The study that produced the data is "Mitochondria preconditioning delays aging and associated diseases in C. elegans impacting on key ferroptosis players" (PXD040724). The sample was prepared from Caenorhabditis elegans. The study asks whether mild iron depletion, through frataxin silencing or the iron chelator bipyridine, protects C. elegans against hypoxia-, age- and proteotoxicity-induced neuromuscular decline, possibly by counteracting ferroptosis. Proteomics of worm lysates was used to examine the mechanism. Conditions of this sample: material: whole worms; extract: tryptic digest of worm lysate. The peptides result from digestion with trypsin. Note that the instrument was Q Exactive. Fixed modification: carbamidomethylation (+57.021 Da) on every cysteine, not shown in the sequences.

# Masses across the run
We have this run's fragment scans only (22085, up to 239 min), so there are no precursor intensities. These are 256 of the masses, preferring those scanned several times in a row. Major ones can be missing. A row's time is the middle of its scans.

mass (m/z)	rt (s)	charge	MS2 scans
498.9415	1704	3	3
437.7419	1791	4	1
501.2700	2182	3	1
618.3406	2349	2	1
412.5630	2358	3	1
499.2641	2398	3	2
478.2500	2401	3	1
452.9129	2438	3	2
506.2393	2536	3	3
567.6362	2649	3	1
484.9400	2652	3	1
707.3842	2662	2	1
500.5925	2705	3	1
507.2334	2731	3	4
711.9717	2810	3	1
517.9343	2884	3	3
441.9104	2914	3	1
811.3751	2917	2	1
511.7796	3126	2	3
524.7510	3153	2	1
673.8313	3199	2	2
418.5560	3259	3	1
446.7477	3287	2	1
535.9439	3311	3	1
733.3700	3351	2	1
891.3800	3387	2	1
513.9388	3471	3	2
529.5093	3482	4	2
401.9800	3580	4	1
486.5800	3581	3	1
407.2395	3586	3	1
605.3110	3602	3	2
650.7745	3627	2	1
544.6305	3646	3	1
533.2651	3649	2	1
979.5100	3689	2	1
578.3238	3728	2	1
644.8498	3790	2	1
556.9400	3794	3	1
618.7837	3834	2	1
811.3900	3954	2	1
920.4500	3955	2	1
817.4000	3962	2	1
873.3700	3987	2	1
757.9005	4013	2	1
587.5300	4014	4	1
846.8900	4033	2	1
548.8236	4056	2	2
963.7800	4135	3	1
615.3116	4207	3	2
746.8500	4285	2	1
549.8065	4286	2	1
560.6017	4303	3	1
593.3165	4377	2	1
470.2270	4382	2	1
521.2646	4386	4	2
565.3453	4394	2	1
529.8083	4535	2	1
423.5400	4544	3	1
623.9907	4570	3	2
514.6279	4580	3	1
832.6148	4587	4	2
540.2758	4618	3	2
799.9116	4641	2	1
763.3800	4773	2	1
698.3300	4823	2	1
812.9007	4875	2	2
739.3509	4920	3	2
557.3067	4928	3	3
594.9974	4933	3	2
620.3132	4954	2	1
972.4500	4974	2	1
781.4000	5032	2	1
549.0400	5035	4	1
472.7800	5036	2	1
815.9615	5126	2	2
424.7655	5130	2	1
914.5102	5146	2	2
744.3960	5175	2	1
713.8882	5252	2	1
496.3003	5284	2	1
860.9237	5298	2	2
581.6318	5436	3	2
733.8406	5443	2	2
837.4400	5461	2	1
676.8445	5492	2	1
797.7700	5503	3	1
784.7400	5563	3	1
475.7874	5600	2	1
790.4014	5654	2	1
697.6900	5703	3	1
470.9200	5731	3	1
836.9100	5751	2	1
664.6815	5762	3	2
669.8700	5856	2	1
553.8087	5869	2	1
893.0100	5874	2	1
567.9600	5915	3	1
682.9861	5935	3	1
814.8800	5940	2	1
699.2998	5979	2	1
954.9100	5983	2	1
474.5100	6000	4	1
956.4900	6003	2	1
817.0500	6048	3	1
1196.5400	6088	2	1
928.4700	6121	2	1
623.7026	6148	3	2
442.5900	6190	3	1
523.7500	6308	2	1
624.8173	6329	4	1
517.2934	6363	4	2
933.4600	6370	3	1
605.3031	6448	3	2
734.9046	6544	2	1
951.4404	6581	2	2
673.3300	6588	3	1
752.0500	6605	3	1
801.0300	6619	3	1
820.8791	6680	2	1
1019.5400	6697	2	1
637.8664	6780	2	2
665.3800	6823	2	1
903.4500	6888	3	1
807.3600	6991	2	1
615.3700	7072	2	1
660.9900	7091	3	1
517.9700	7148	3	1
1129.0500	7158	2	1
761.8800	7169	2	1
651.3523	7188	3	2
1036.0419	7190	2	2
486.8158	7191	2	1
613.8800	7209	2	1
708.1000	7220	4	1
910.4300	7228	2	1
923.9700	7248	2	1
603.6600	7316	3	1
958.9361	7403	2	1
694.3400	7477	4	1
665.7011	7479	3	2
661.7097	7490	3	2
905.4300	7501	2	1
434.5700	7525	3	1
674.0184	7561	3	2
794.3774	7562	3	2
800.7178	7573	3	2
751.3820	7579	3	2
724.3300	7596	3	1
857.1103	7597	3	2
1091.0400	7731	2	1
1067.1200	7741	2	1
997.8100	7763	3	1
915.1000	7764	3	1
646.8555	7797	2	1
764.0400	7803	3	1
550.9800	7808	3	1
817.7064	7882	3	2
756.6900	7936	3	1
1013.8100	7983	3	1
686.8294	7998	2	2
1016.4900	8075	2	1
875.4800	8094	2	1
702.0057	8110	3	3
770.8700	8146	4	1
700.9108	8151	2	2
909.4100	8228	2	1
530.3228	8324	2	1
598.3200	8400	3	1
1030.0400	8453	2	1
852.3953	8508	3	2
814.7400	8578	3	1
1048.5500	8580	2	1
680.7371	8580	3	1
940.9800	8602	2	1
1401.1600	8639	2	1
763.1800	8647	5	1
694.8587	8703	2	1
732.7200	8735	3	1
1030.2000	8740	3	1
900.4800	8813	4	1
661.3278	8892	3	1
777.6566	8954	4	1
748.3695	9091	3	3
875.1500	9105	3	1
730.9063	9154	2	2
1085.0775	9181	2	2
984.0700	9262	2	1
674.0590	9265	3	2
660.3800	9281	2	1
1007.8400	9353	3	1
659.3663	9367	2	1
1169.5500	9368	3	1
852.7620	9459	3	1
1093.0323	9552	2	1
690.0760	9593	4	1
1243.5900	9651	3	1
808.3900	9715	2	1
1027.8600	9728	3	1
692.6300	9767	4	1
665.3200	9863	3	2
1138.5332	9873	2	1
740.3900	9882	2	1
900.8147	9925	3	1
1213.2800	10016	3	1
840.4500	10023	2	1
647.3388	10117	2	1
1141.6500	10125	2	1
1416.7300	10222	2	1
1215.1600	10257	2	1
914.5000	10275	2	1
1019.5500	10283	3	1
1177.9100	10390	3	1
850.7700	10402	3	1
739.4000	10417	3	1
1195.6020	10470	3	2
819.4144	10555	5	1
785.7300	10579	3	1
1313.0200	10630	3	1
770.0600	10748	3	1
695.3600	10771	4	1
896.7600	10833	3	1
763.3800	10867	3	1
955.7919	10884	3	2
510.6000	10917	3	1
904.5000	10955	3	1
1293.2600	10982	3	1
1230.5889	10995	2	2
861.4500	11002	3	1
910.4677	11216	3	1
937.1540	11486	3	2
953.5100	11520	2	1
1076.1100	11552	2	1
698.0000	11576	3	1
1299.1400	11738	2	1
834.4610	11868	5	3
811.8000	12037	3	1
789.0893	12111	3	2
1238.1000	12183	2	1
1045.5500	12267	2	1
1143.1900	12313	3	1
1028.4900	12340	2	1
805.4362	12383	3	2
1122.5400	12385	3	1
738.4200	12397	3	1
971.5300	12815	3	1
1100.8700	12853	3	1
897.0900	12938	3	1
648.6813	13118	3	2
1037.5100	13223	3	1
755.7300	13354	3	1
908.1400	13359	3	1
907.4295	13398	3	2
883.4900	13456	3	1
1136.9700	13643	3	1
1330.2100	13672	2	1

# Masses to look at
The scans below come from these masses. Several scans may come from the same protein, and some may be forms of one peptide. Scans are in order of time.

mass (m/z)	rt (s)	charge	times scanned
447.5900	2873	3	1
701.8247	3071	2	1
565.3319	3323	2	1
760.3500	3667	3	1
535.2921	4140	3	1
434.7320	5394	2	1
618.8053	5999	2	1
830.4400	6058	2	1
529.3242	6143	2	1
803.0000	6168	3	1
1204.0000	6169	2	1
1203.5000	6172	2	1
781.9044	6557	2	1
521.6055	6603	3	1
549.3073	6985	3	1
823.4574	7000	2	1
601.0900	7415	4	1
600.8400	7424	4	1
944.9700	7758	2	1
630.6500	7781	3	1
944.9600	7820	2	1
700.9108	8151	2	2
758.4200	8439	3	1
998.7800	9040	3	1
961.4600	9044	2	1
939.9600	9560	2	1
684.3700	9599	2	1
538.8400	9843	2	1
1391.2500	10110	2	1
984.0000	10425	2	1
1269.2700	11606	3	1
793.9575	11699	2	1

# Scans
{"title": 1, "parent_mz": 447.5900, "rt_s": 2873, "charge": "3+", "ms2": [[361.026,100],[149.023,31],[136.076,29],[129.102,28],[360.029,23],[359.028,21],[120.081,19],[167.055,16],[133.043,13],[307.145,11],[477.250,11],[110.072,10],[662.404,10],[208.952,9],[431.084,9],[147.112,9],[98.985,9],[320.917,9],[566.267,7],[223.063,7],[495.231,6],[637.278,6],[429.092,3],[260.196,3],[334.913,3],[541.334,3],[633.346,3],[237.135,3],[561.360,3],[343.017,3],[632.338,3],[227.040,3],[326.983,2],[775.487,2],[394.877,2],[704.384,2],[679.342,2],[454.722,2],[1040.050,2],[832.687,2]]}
Ranked matches:
- VHSNGAITSTILK, probable, 90%
Assignments: immonium H 110.072, y1-18 129.102, y1 147.112, b2 237.135, y2 260.196, b5 495.231, y5 561.360, b6 566.267, y6 662.404, b7 679.342, y7 775.487

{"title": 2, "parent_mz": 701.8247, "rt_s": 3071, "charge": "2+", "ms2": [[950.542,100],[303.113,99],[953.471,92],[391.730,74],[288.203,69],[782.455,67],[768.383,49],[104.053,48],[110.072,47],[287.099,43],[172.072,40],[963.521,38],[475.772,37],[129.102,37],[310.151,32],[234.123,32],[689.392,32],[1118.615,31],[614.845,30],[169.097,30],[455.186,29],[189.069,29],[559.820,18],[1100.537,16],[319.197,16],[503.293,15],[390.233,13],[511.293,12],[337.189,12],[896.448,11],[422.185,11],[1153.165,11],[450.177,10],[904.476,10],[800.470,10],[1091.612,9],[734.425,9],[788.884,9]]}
Ranked matches:
- MGNFGQTNYAATK, secure, 99%
Assignments: immonium M 104.053, y1-18 129.102, b2 189.069, b3 303.113, y3 319.197, y4 390.233, a4 422.185, b4 450.177, y7 768.383, y8 896.448, y9 953.471, y10 1100.537

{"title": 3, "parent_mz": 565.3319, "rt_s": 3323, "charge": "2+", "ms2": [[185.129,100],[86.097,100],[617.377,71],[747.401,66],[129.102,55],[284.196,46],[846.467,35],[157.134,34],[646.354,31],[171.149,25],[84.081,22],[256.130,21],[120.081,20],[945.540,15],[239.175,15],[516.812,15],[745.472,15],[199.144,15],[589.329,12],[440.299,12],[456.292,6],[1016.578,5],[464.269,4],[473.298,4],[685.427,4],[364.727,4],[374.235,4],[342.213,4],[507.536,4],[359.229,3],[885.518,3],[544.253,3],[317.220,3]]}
Ranked matches:
- IAVVTGGASGIGK, secure, 99%
Assignments: immonium K-17 84.081, immonium L/I 86.097, y1-18 129.102, a2 157.134, int VV-28 171.149, b2 185.129, int VV 199.144, b3 284.196, y3 317.220, y4 374.235, y11-18^2+ 464.269, y7 589.329, y8 646.354, y9 747.401, y10 846.467, y11 945.540, y12 1016.578

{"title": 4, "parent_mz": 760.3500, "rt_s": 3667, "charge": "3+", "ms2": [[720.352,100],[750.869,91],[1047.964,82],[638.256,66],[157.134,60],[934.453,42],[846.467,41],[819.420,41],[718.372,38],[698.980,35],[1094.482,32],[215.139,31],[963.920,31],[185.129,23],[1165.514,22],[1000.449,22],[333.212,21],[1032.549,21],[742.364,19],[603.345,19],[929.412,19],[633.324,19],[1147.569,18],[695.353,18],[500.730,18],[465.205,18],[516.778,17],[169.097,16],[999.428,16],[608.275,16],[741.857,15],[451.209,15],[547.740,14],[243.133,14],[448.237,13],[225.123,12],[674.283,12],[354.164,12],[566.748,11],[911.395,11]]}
Ranked matches:
- ALPASQ(deam)SHSSFACDVSNADSVK, probable, 85%
Assignments: a2 157.134, int PA 169.097, b2 185.129, y3 333.212, y4 448.237, y10^2+ 547.740, y6 633.324, y7 720.352, y8 819.420, y17-18^2+ 911.395, y9 934.453, y18^2+ 963.920, y19^2+ 999.428, y20^2+ 1047.964, y10 1094.482, y11 1165.514

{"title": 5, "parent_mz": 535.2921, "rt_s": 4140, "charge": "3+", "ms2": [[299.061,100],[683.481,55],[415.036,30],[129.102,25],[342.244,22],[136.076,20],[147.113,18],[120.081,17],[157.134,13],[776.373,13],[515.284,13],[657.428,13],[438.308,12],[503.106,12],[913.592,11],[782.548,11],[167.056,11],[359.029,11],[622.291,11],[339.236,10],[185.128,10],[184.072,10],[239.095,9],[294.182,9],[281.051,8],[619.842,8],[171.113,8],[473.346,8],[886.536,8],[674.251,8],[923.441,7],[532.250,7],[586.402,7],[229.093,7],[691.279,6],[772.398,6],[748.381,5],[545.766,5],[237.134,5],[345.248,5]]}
Ranked matches:
- NNGQNYMVPIKVVK, secure, 99%
Assignments: y1-18 129.102, immonium Y 136.076, y1 147.113, b2 229.093, int PIK 339.236, y6^2+ 342.244, y3 345.248, int VPIK 438.308, y4 473.346, b6-17 674.251, y6 683.481, b6 691.279, y7 782.548, y8 913.592

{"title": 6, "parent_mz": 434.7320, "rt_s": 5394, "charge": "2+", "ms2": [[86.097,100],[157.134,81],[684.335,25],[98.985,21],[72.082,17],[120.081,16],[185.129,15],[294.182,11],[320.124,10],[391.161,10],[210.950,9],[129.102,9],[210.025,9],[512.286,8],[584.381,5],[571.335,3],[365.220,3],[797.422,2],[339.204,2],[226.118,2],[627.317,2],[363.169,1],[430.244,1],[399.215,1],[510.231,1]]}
Ranked matches:
- ALGDFAFK, secure, 99%
Assignments: immonium L/I 86.097, immonium F 120.081, y1-18 129.102, a2 157.134, b2 185.129, y2 294.182, int GDF 320.124, y3 365.220, int GDFA 391.161, y7^2+ 399.215, y4 512.286, y5 627.317, y6 684.335, y7 797.422

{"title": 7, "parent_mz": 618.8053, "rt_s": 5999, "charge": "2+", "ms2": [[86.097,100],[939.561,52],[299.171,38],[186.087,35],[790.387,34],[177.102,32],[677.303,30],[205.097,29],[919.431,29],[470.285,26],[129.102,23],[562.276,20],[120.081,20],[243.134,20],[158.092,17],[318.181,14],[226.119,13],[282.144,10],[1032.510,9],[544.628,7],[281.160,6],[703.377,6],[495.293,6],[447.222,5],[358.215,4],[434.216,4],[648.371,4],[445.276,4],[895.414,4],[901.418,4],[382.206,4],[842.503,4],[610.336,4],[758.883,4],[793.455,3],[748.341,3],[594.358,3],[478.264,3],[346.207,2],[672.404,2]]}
Ranked matches:
- GFLELDQQMR, secure, 99%
Assignments: immonium L/I 86.097, immonium F 120.081, y1-17 158.092, a2 177.102, b2 205.097, int LE 243.134, b3 318.181, y3 434.216, b4 447.222, y4 562.276, y5 677.303, y6 790.387, y7-18 901.418, y7 919.431, y8 1032.510

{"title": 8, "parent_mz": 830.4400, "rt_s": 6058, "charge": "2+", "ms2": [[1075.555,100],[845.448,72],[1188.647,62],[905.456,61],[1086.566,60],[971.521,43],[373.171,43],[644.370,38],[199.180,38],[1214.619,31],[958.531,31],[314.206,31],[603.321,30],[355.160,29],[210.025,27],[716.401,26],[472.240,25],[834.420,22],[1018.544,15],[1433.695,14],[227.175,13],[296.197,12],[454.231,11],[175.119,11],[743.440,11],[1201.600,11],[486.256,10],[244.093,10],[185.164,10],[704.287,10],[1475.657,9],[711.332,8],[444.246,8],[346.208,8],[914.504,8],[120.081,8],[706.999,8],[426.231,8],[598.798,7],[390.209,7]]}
Ranked matches:
- VGDTVLGIATQCVQAK, probable, 90%
Assignments: y3 346.208, b4-18 355.160, b4 373.171, a5 444.246, b5-18 454.231, b5 472.240, y12^2+ 644.370, y7 834.420, y8 905.456, y9 1018.544, y10 1075.555, y11 1188.647

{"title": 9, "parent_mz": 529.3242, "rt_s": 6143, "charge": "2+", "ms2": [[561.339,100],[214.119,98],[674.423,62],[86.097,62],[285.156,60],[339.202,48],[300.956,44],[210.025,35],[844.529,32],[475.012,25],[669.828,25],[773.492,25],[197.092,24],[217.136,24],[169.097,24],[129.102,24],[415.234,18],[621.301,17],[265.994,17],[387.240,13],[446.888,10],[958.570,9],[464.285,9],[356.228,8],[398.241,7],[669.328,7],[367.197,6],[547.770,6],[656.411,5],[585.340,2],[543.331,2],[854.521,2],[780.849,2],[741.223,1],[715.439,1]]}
Ranked matches:
- VNAVLPGFIK, secure, 99%
Assignments: immonium L/I 86.097, y1-18 129.102, b2-17 197.092, b2 214.119, b3 285.156, b4-17 367.197, int NAVL 398.241, int LPGF 415.234, y4 464.285, y5 561.339, y6 674.423, y7 773.492, y8 844.529, y9 958.570

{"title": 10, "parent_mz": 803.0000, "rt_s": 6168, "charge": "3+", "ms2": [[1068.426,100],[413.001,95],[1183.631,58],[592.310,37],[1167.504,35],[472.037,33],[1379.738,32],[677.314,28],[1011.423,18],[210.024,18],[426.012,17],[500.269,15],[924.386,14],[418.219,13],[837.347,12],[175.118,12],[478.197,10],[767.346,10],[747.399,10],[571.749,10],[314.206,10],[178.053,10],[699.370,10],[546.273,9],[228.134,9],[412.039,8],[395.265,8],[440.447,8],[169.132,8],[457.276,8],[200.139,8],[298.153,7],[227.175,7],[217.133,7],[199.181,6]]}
Ranked matches:
- ESASCANENYLVGSSCMQGWR at M+1, uncertain, 50%
- ESASCANEN(deam)YLVGSSCMQGWR, outside chance, 20%
- ESASCAN(deam)ENYLVGSSCMQGWR, outside chance, 20%
Either deamidation, or the instrument picked a heavier isotope.
Assignments, assuming the first: y1 175.118, y3 418.219, y4 546.273, y5 677.314, y6 837.347, y7 924.386, y8 1011.423, y9 1068.426, y10 1167.504

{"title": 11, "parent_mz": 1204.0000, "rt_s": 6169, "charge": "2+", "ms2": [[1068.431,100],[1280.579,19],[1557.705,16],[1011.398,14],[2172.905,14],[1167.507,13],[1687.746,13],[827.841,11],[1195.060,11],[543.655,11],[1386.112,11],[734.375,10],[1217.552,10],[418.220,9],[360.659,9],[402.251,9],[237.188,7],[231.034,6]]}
Ranked matches:
- ESASCANENYLVGSSCMQGWR at M+1, favoured, 80%
- ESASCAN(deam)ENYLVGSSCMQGWR, outside chance, 5%
Either deamidation, or the instrument picked a heavier isotope.
Assignments, assuming the first: y3 418.220, y8 1011.398, y9 1068.431, y10 1167.507, y11 1280.579, y13 1557.705, y19-17 2172.905

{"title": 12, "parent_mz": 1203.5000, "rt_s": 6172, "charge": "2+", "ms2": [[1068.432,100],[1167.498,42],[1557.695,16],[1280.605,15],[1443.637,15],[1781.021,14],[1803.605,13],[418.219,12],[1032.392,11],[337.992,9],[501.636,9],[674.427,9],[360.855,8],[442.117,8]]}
Ranked matches:
- ESASCANENYLVGSSCMQGWR, probable, 90%
Assignments: y3 418.219, y9 1068.432, y10 1167.498, y12 1443.637, y13 1557.695

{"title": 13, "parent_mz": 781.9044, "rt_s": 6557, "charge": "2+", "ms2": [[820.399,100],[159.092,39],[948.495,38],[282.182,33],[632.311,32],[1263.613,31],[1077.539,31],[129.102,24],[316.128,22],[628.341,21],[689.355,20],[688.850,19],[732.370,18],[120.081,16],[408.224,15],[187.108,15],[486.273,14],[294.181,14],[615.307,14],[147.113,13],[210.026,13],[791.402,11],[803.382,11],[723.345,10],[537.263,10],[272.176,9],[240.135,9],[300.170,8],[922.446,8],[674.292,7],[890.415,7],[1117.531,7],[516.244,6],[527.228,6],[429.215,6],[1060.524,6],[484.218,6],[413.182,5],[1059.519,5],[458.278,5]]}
Ranked matches:
- VSIWEKPWENFK, secure, 99%
Assignments: immonium F 120.081, y1-18 129.102, y1 147.113, immonium W 159.092, b2 187.108, int IW-28 272.176, b3-18 282.182, y2 294.181, int IW 300.170, int WE 316.128, y3 408.224, int PWE 413.182, int IWE 429.215, a4 458.278, b4 486.273, int SIWE 516.244, int PWEN 527.228, y4 537.263, y9^2+ 632.311, int PWENF 674.292, y10^2+ 688.850, y10^2+ M+1 689.355, y5 723.345, y11^2+ 732.370, y6 820.399, y7 948.495, y8-18 1059.519, y8-18 M+1 1060.524, y8 1077.539, y9 1263.613

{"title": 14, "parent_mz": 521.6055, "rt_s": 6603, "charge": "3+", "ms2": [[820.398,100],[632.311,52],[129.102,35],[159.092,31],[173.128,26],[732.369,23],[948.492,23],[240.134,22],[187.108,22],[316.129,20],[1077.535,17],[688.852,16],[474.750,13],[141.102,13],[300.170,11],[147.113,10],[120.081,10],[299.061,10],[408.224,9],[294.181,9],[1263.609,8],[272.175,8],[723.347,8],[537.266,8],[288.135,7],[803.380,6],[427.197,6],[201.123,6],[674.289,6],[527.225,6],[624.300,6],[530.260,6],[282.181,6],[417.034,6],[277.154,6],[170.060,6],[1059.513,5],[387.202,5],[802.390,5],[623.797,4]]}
The same neutral mass as scan 13, in a different charge state. Recurring here: scan 13's y5, y6, y7, y8, y9, y9^2+, y10^2+ and y11^2+.
Ranked matches:
- VSIWEKPWENFK, secure, 99%
Assignments: immonium F 120.081, y1-18 129.102, y1 147.113, immonium W 159.092, int SI-28 173.128, b2 187.108, int SI 201.123, int IW-28 272.175, y2-17 277.154, b3-18 282.181, int WE-28 288.135, y2 294.181, int IW 300.170, int WE 316.129, int SIW 387.202, y3 408.224, y7^2+ 474.750, int PWEN 527.225, y8-18^2+ 530.260, y4 537.266, y9-17^2+ 623.797, y9-17^2+ M+1 624.300, y9^2+ 632.311, int PWENF 674.289, y10^2+ 688.852, y5 723.347, y11^2+ 732.369, y6-18 802.390, y6 820.398, y7 948.492, y8 1077.535, y9 1263.609

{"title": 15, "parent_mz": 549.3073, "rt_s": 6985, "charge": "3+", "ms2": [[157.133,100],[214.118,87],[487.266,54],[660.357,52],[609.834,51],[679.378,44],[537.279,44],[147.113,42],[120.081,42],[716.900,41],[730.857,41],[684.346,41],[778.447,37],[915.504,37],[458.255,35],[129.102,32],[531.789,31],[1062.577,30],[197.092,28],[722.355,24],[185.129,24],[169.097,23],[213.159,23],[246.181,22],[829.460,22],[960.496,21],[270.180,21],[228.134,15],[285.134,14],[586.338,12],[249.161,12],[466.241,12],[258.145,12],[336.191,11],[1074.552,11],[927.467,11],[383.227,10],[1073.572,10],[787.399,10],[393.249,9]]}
Ranked matches:
- VNLTGVFHVSQAFVK, secure, 99%
Assignments: immonium F 120.081, y1-18 129.102, y1 147.113, b2-17 197.092, b2 214.118, int NL 228.134, y2 246.181, int TGV 258.145, int FH 285.134, y3 393.249, y8^2+ 458.255, y9^2+ 531.789, y11^2+ 609.834, y12^2+ 660.357, y6 679.378, y13^2+ 716.900, y7 778.447, y8 915.504, y9 1062.577

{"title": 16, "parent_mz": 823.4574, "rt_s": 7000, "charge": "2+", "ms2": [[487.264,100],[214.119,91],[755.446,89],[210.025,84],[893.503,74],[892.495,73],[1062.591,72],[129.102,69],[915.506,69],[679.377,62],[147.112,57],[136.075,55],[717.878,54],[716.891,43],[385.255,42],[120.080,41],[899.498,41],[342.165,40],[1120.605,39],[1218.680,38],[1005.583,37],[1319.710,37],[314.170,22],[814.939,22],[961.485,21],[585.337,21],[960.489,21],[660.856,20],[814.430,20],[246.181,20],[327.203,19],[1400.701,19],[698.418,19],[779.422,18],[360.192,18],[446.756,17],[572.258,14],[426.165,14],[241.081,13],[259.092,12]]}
The same neutral mass as scan 15, in a different charge state and at about the same time. Shared peaks include that scan's b2, y1, y2, y6 and y8.
Ranked matches:
- VNLTGVFHVSQAFVK, secure, 99%
Assignments: immonium F 120.080, y1-18 129.102, y1 147.112, b2 214.119, y2 246.181, b3 327.203, y6 679.377, prec-17^2+ 814.939, y8 915.506, y12 1319.710

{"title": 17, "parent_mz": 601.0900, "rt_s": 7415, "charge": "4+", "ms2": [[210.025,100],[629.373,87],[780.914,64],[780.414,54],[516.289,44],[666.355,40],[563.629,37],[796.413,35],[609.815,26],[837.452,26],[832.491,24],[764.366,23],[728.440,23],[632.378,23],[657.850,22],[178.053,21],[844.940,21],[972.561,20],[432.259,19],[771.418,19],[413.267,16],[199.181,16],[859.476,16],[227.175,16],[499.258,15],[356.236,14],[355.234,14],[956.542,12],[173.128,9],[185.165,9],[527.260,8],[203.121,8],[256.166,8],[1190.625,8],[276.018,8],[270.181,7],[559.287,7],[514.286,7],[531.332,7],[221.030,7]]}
Ranked matches:
- KTSLHHANDLTLIDLVLNVQR at M+1, probable, 90%
Assignments: y4-17 499.258, y4 516.289, b10^2+ 559.287, b11^2+ 609.815, y5 629.373, b12-17^2+ 657.850, b12^2+ 666.355, y6 728.440, b14^2+ 780.414, b14^2+ M+1 780.914, y8 956.542

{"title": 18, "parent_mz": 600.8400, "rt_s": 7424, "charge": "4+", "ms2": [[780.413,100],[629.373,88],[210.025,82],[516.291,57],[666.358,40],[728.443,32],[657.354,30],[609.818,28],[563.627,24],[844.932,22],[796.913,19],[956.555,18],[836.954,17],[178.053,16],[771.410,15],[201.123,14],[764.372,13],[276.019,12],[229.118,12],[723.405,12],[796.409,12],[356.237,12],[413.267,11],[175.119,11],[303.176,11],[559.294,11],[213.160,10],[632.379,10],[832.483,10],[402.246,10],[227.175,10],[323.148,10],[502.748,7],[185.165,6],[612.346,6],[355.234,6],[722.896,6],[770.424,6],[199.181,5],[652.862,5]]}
Ranked matches:
- KTSLHHANDLTLIDLVLNVQR, secure, 99%
Assignments: y1 175.119, int LV-28 185.165, int LI-28 199.181, int SL 201.123, int LV 213.160, int LI 227.175, int DL 229.118, y2 303.176, int HAN 323.148, y3 402.246, b9^2+ 502.748, y4 516.291, b10^2+ 559.294, b11^2+ 609.818, y5-17 612.346, y5 629.373, b12-18^2+ 657.354, b12^2+ 666.358, b13^2+ 722.896, y6 728.443, b14-18^2+ 771.410, b14^2+ 780.413, b15^2+ 836.954, y8 956.555

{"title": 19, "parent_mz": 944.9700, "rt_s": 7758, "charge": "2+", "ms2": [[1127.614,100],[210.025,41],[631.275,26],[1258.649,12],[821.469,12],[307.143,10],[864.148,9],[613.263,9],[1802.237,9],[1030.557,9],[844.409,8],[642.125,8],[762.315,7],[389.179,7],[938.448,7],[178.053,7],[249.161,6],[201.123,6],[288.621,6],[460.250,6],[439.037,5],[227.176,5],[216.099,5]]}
Ranked matches:
- TPMTEAMPPTVLAEICK, probable, 90%
Assignments: int TV 201.123, y2 307.143, b6-18 613.263, b6 631.275, b7 762.315, y9 1030.557, y10 1127.614, y11 1258.649

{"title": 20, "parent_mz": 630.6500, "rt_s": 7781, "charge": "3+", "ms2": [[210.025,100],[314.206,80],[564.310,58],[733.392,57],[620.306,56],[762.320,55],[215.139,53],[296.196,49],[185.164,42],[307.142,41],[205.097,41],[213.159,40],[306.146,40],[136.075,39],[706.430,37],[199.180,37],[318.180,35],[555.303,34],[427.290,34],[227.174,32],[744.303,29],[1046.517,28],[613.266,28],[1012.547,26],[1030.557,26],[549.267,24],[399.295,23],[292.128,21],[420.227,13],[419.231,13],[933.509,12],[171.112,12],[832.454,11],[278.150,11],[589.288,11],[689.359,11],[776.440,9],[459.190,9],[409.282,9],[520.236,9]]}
Ranked matches:
- TPMTEAMPPTVLAEICK at M+1, secure, 99%
Assignments: a2 171.112, int TVL-18 296.196, y2 307.142, int TVL 314.206, y3 420.227, int PMTE 459.190, y4 549.267, y10-18^2+ 555.303, y10^2+ 564.310, b6-18 613.266, y5 620.306, y6 733.392, b7-18 744.303, b7 762.320, y7 832.454, y8 933.509, y9-18 1012.547, y9 1030.557

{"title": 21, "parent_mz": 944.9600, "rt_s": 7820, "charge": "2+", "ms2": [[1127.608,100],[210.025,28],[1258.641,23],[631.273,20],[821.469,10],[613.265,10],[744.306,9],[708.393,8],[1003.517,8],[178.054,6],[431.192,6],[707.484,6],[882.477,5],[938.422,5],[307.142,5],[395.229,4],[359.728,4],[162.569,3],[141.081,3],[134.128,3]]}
The same precursor as scan 19. Recurring here: that scan's b6, y2, y10 and y11.
Ranked matches:
- TPMTEAMPPTVLAEICK, probable, 90%
Assignments: y2 307.142, int PPTV 395.229, b4 431.192, b6-18 613.265, b6 631.273, b7-18 744.306, y10 1127.608, y11 1258.641

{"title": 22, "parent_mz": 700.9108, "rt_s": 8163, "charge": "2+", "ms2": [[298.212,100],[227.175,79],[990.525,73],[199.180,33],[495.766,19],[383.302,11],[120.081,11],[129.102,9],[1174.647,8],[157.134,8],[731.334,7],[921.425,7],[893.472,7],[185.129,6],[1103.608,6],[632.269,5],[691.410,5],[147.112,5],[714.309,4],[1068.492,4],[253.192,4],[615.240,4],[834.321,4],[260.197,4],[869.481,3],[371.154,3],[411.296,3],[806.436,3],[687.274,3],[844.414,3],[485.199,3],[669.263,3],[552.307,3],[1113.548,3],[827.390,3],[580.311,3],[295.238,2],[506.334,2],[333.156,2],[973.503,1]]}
Ranked matches:
- LLALPSDANFVLK, secure, 99%
Assignments: immonium F 120.081, y1-18 129.102, y1 147.112, int LA-28 157.134, int LA 185.129, a2 199.180, b2 227.175, y2 260.197, b3 298.212, int ANF 333.156, int PSDA 371.154, a4 383.302, b4 411.296, int PSDAN 485.199, y9^2+ 495.766, y4 506.334, y10^2+ 552.307, int PSDANF 632.269, y6 691.410, y7 806.436, y8 893.472, y9-17 973.503, y9 990.525, y10 1103.608, y11 1174.647

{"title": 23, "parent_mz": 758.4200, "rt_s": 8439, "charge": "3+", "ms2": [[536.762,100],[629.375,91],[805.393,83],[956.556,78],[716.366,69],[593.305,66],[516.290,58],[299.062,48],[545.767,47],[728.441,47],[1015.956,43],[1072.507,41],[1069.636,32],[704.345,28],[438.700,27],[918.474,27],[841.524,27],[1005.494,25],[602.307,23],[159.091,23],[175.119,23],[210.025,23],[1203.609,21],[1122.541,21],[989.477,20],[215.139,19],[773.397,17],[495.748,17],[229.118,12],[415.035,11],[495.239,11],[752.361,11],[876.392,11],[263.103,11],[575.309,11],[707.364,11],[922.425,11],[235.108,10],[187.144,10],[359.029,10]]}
Ranked matches:
- TSLHHANDLTLIDLVLNVQR at M+1, secure, 99%
Assignments: y1 175.119, int LT-28 187.144, int LT 215.139, int DL 229.118, b8^2+ 438.700, b9^2+ 495.239, y4 516.290, b10-18^2+ 536.762, b10^2+ 545.767, b11-18^2+ 593.305, b11^2+ 602.307, y5 629.375, b13-18^2+ 707.364, b13^2+ 716.366, y6 728.441, y7 841.524, b8 876.392, y8 956.556, b9 989.477, y9 1069.636, b10-18 1072.507, b11 1203.609

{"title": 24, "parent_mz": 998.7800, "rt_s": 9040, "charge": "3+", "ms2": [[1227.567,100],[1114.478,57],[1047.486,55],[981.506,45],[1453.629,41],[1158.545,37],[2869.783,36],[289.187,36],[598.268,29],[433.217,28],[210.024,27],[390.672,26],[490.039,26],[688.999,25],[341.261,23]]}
Ranked matches:
- HSTDNSLMLDIWQDYQTQEEAAEAAK, uncertain, 60%
Assignments: y3 289.187, y10 1047.486, b10 1114.478, y11-17 1158.545, b11 1227.567, y13 1453.629

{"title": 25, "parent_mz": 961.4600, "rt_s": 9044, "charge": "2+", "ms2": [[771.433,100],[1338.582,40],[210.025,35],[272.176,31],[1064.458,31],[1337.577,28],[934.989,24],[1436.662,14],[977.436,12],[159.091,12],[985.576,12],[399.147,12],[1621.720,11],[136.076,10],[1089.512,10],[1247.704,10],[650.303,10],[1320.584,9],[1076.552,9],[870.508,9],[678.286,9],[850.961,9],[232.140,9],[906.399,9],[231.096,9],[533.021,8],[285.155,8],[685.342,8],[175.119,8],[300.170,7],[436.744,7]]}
Ranked matches:
- WIGQVCLSALDDAMEGR at M+1, secure, 99%
Assignments: immonium W 159.091, y1 175.119, y2 232.140, a2 272.176, int GQV 285.155, b2 300.170, y6 678.286, y8 906.399, y9 977.436, y10 1064.458, y12 1337.577, y12 M+1 1338.582, y13 1436.662, y15 1621.720

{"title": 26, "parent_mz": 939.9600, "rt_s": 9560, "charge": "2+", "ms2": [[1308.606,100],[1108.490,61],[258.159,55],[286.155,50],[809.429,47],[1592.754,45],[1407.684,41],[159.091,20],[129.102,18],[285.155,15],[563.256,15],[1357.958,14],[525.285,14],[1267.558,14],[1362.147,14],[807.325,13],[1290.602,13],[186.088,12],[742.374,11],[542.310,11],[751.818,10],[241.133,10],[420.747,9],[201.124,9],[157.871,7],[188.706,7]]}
Ranked matches:
- WVGQVSLSTLEDAMEGR at M+1, probable, 90%
Assignments: immonium W 159.091, int GQ 186.088, int SL 201.124, a2 258.159, int VGQ 285.155, b2 286.155, y5 563.256, y7 807.325, y10 1108.490, y12-18 1290.602, y12 1308.606, y13 1407.684, y15 1592.754

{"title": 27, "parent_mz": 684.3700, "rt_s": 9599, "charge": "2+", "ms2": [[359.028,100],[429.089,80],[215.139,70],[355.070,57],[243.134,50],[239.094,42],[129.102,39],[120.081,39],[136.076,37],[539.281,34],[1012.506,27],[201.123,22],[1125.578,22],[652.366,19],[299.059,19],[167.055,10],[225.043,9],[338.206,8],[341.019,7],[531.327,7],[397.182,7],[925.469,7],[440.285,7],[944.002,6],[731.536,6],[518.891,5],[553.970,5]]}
Ranked matches:
- EIISCLISAFSK, probable, 90%
Assignments: immonium F 120.081, y1-18 129.102, a2 215.139, b2 243.134, b3-18 338.206, y5 539.281, y6 652.366, y8 925.469, y9 1012.506, y10 1125.578

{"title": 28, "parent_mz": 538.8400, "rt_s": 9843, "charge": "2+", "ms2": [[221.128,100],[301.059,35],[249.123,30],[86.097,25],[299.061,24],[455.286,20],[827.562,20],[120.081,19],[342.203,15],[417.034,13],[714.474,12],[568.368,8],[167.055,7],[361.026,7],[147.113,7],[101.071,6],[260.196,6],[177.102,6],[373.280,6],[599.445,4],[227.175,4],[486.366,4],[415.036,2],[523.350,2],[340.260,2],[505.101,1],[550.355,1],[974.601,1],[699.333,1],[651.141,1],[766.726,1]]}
Ranked matches:
- TFLDILLIK at M+1, probable, 90%
Assignments: immonium L/I 86.097, immonium F 120.081, y1 147.113, a2 221.128, int IL 227.175, b2 249.123, y2 260.196, int ILL 340.260, int LDI 342.203, y3 373.280, int LDIL 455.286, y4 486.366, y5 599.445, y6 714.474, y7 827.562

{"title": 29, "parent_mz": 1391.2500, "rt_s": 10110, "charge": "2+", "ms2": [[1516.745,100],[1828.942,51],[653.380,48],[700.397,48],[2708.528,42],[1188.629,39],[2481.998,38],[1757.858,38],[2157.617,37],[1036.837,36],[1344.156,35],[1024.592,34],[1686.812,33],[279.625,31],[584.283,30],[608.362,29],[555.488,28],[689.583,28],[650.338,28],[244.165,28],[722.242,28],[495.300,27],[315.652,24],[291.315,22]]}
Ranked matches:
- LLGALSALDVAQIAEQSNTSVANLSAPK, uncertain, 60%
Assignments: y2 244.165, y7 700.397, b11 1024.592, y12 1188.629, y15 1516.745, y18 1828.942

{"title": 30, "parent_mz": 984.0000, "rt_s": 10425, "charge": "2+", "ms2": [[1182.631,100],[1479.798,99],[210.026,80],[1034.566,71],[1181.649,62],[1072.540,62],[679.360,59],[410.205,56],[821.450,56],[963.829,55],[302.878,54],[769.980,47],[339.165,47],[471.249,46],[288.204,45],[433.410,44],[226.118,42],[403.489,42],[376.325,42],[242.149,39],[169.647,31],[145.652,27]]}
Ranked matches:
- DGVSEGQLFNVLQYELR, probable, 90%
Assignments: y2 288.204, y6 821.450, y8 1034.566, y9 1181.649, y12 1479.798

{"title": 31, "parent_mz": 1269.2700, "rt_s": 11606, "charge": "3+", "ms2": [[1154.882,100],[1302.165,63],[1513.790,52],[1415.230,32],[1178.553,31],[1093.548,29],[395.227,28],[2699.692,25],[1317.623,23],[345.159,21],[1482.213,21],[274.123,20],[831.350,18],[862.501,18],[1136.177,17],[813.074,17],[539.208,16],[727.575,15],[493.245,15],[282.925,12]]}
Ranked matches:
- CLAPDCQMGGLGCDNMTVVLVGLLHGQSPDTLFTK at M+1, uncertain, 50%
- CLAPDCQMGGLGCDN(deam)MTVVLVGLLHGQSPDTLFTK, outside chance, 5%
Either deamidation, or the instrument picked a heavier isotope.
Assignments, assuming the first: b2 274.123, b3 345.159, y3 395.227, y10 1093.548, y27^2+ 1415.230, y14 1513.790

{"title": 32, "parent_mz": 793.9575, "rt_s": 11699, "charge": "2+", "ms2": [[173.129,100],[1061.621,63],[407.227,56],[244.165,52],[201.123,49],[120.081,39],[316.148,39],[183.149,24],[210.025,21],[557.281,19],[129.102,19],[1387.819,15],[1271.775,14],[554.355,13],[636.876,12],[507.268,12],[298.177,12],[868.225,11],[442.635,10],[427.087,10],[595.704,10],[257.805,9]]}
Ranked matches:
- TVDPISVLELLYPK, probable, 90%
Assignments: y1-18 129.102, a2 173.129, b2 201.123, y2 244.165, int PIS 298.177, b3 316.148, y3 407.227, y9 1061.621, y11 1271.775

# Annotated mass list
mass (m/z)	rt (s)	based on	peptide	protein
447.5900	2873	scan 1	VHSNGAITSTILK	tfg-1
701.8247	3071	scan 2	MGNFGQTNYAATK	dhs-25
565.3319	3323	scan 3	IAVVTGGASGIGK	dhs-25
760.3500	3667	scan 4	ALPASQ(deam)SHSSFACDVSNADSVK	dhs-25
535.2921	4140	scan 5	NNGQNYMVPIKVVK	cpi-1
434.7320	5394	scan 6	ALGDFAFK	ppm-2
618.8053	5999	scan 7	GFLELDQQMR	ppm-2
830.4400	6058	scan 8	VGDTVLGIATQCVQAK	alg-1
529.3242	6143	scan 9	VNAVLPGFIK	dhs-25
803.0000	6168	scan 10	ESASCANENYLVGSSCMQGWR at M+1 (uncertain)	ppm-2
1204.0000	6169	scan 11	ESASCANENYLVGSSCMQGWR at M+1 (uncertain)	ppm-2
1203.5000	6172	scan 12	ESASCANENYLVGSSCMQGWR	ppm-2
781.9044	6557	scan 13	VSIWEKPWENFK	cpi-1
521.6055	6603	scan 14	VSIWEKPWENFK	cpi-1
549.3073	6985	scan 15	VNLTGVFHVSQAFVK	dhs-25
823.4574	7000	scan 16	VNLTGVFHVSQAFVK	dhs-25
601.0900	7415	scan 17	KTSLHHANDLTLIDLVLNVQR at M+1	tfg-1
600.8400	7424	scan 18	KTSLHHANDLTLIDLVLNVQR	tfg-1
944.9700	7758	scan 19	TPMTEAMPPTVLAEICK	dhs-25
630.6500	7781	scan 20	TPMTEAMPPTVLAEICK at M+1	dhs-25
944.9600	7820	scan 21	TPMTEAMPPTVLAEICK	dhs-25
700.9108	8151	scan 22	LLALPSDANFVLK	tfg-1
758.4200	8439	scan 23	TSLHHANDLTLIDLVLNVQR at M+1	tfg-1
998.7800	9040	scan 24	HSTDNSLMLDIWQDYQTQEEAAEAAK (uncertain)	myo-3, if the peptide is right
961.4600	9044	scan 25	WIGQVCLSALDDAMEGR at M+1	a variant or close relative of alg-1
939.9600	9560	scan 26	WVGQVSLSTLEDAMEGR at M+1	alg-1
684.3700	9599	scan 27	EIISCLISAFSK	alg-1
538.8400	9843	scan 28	TFLDILLIK at M+1	-
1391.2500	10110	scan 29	LLGALSALDVAQIAEQSNTSVANLSAPK (uncertain)	tfg-1, if the peptide is right
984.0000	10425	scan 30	DGVSEGQLFNVLQYELR	a variant or close relative of alg-1
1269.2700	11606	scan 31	CLAPDCQMGGLGCDNMTVVLVGLLHGQSPDTLFTK at M+1 (uncertain)	ppm-2, if the peptide is right
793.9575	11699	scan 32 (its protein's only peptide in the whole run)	TVDPISVLELLYPK	trmt-6 (rests on one peptide)

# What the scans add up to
- Scans 1, 17, 18, 22 and 23: 4 peptides of Protein tfg-1 (tfg-1, Q9U1W1). These scans cover residues 2-14 and 23-56 of its 486 residues. Scan 29 may belong here too.
- Scans 2, 3, 4, 9, 15, 16, 19, 20 and 21: 6 peptides of (3R)-3-hydroxyacyl-CoA dehydrogenase (dhs-25, Q19246). These scans cover residues 9-21, 50-71, 112-126, 148-160 and 181-207 of its 248 residues.
- Scans 5, 13 and 14: 2 peptides of Cystatin cpi-1 (cpi-1, G5EDZ9). These scans cover residues 48-61 and 112-123 of its 139 residues.
- Scans 6, 7, 10, 11 and 12: 3 peptides of Probable protein phosphatase 2C T23F11.1 (ppm-2, P49596). These scans cover residues 13-33, 96-105 and 186-193 of its 356 residues. Scan 31 may belong here too.
- Scans 8, 25, 26, 27 and 30: 5 peptides of Protein argonaute-1 (alg-1, G5EES3) or of its close relatives.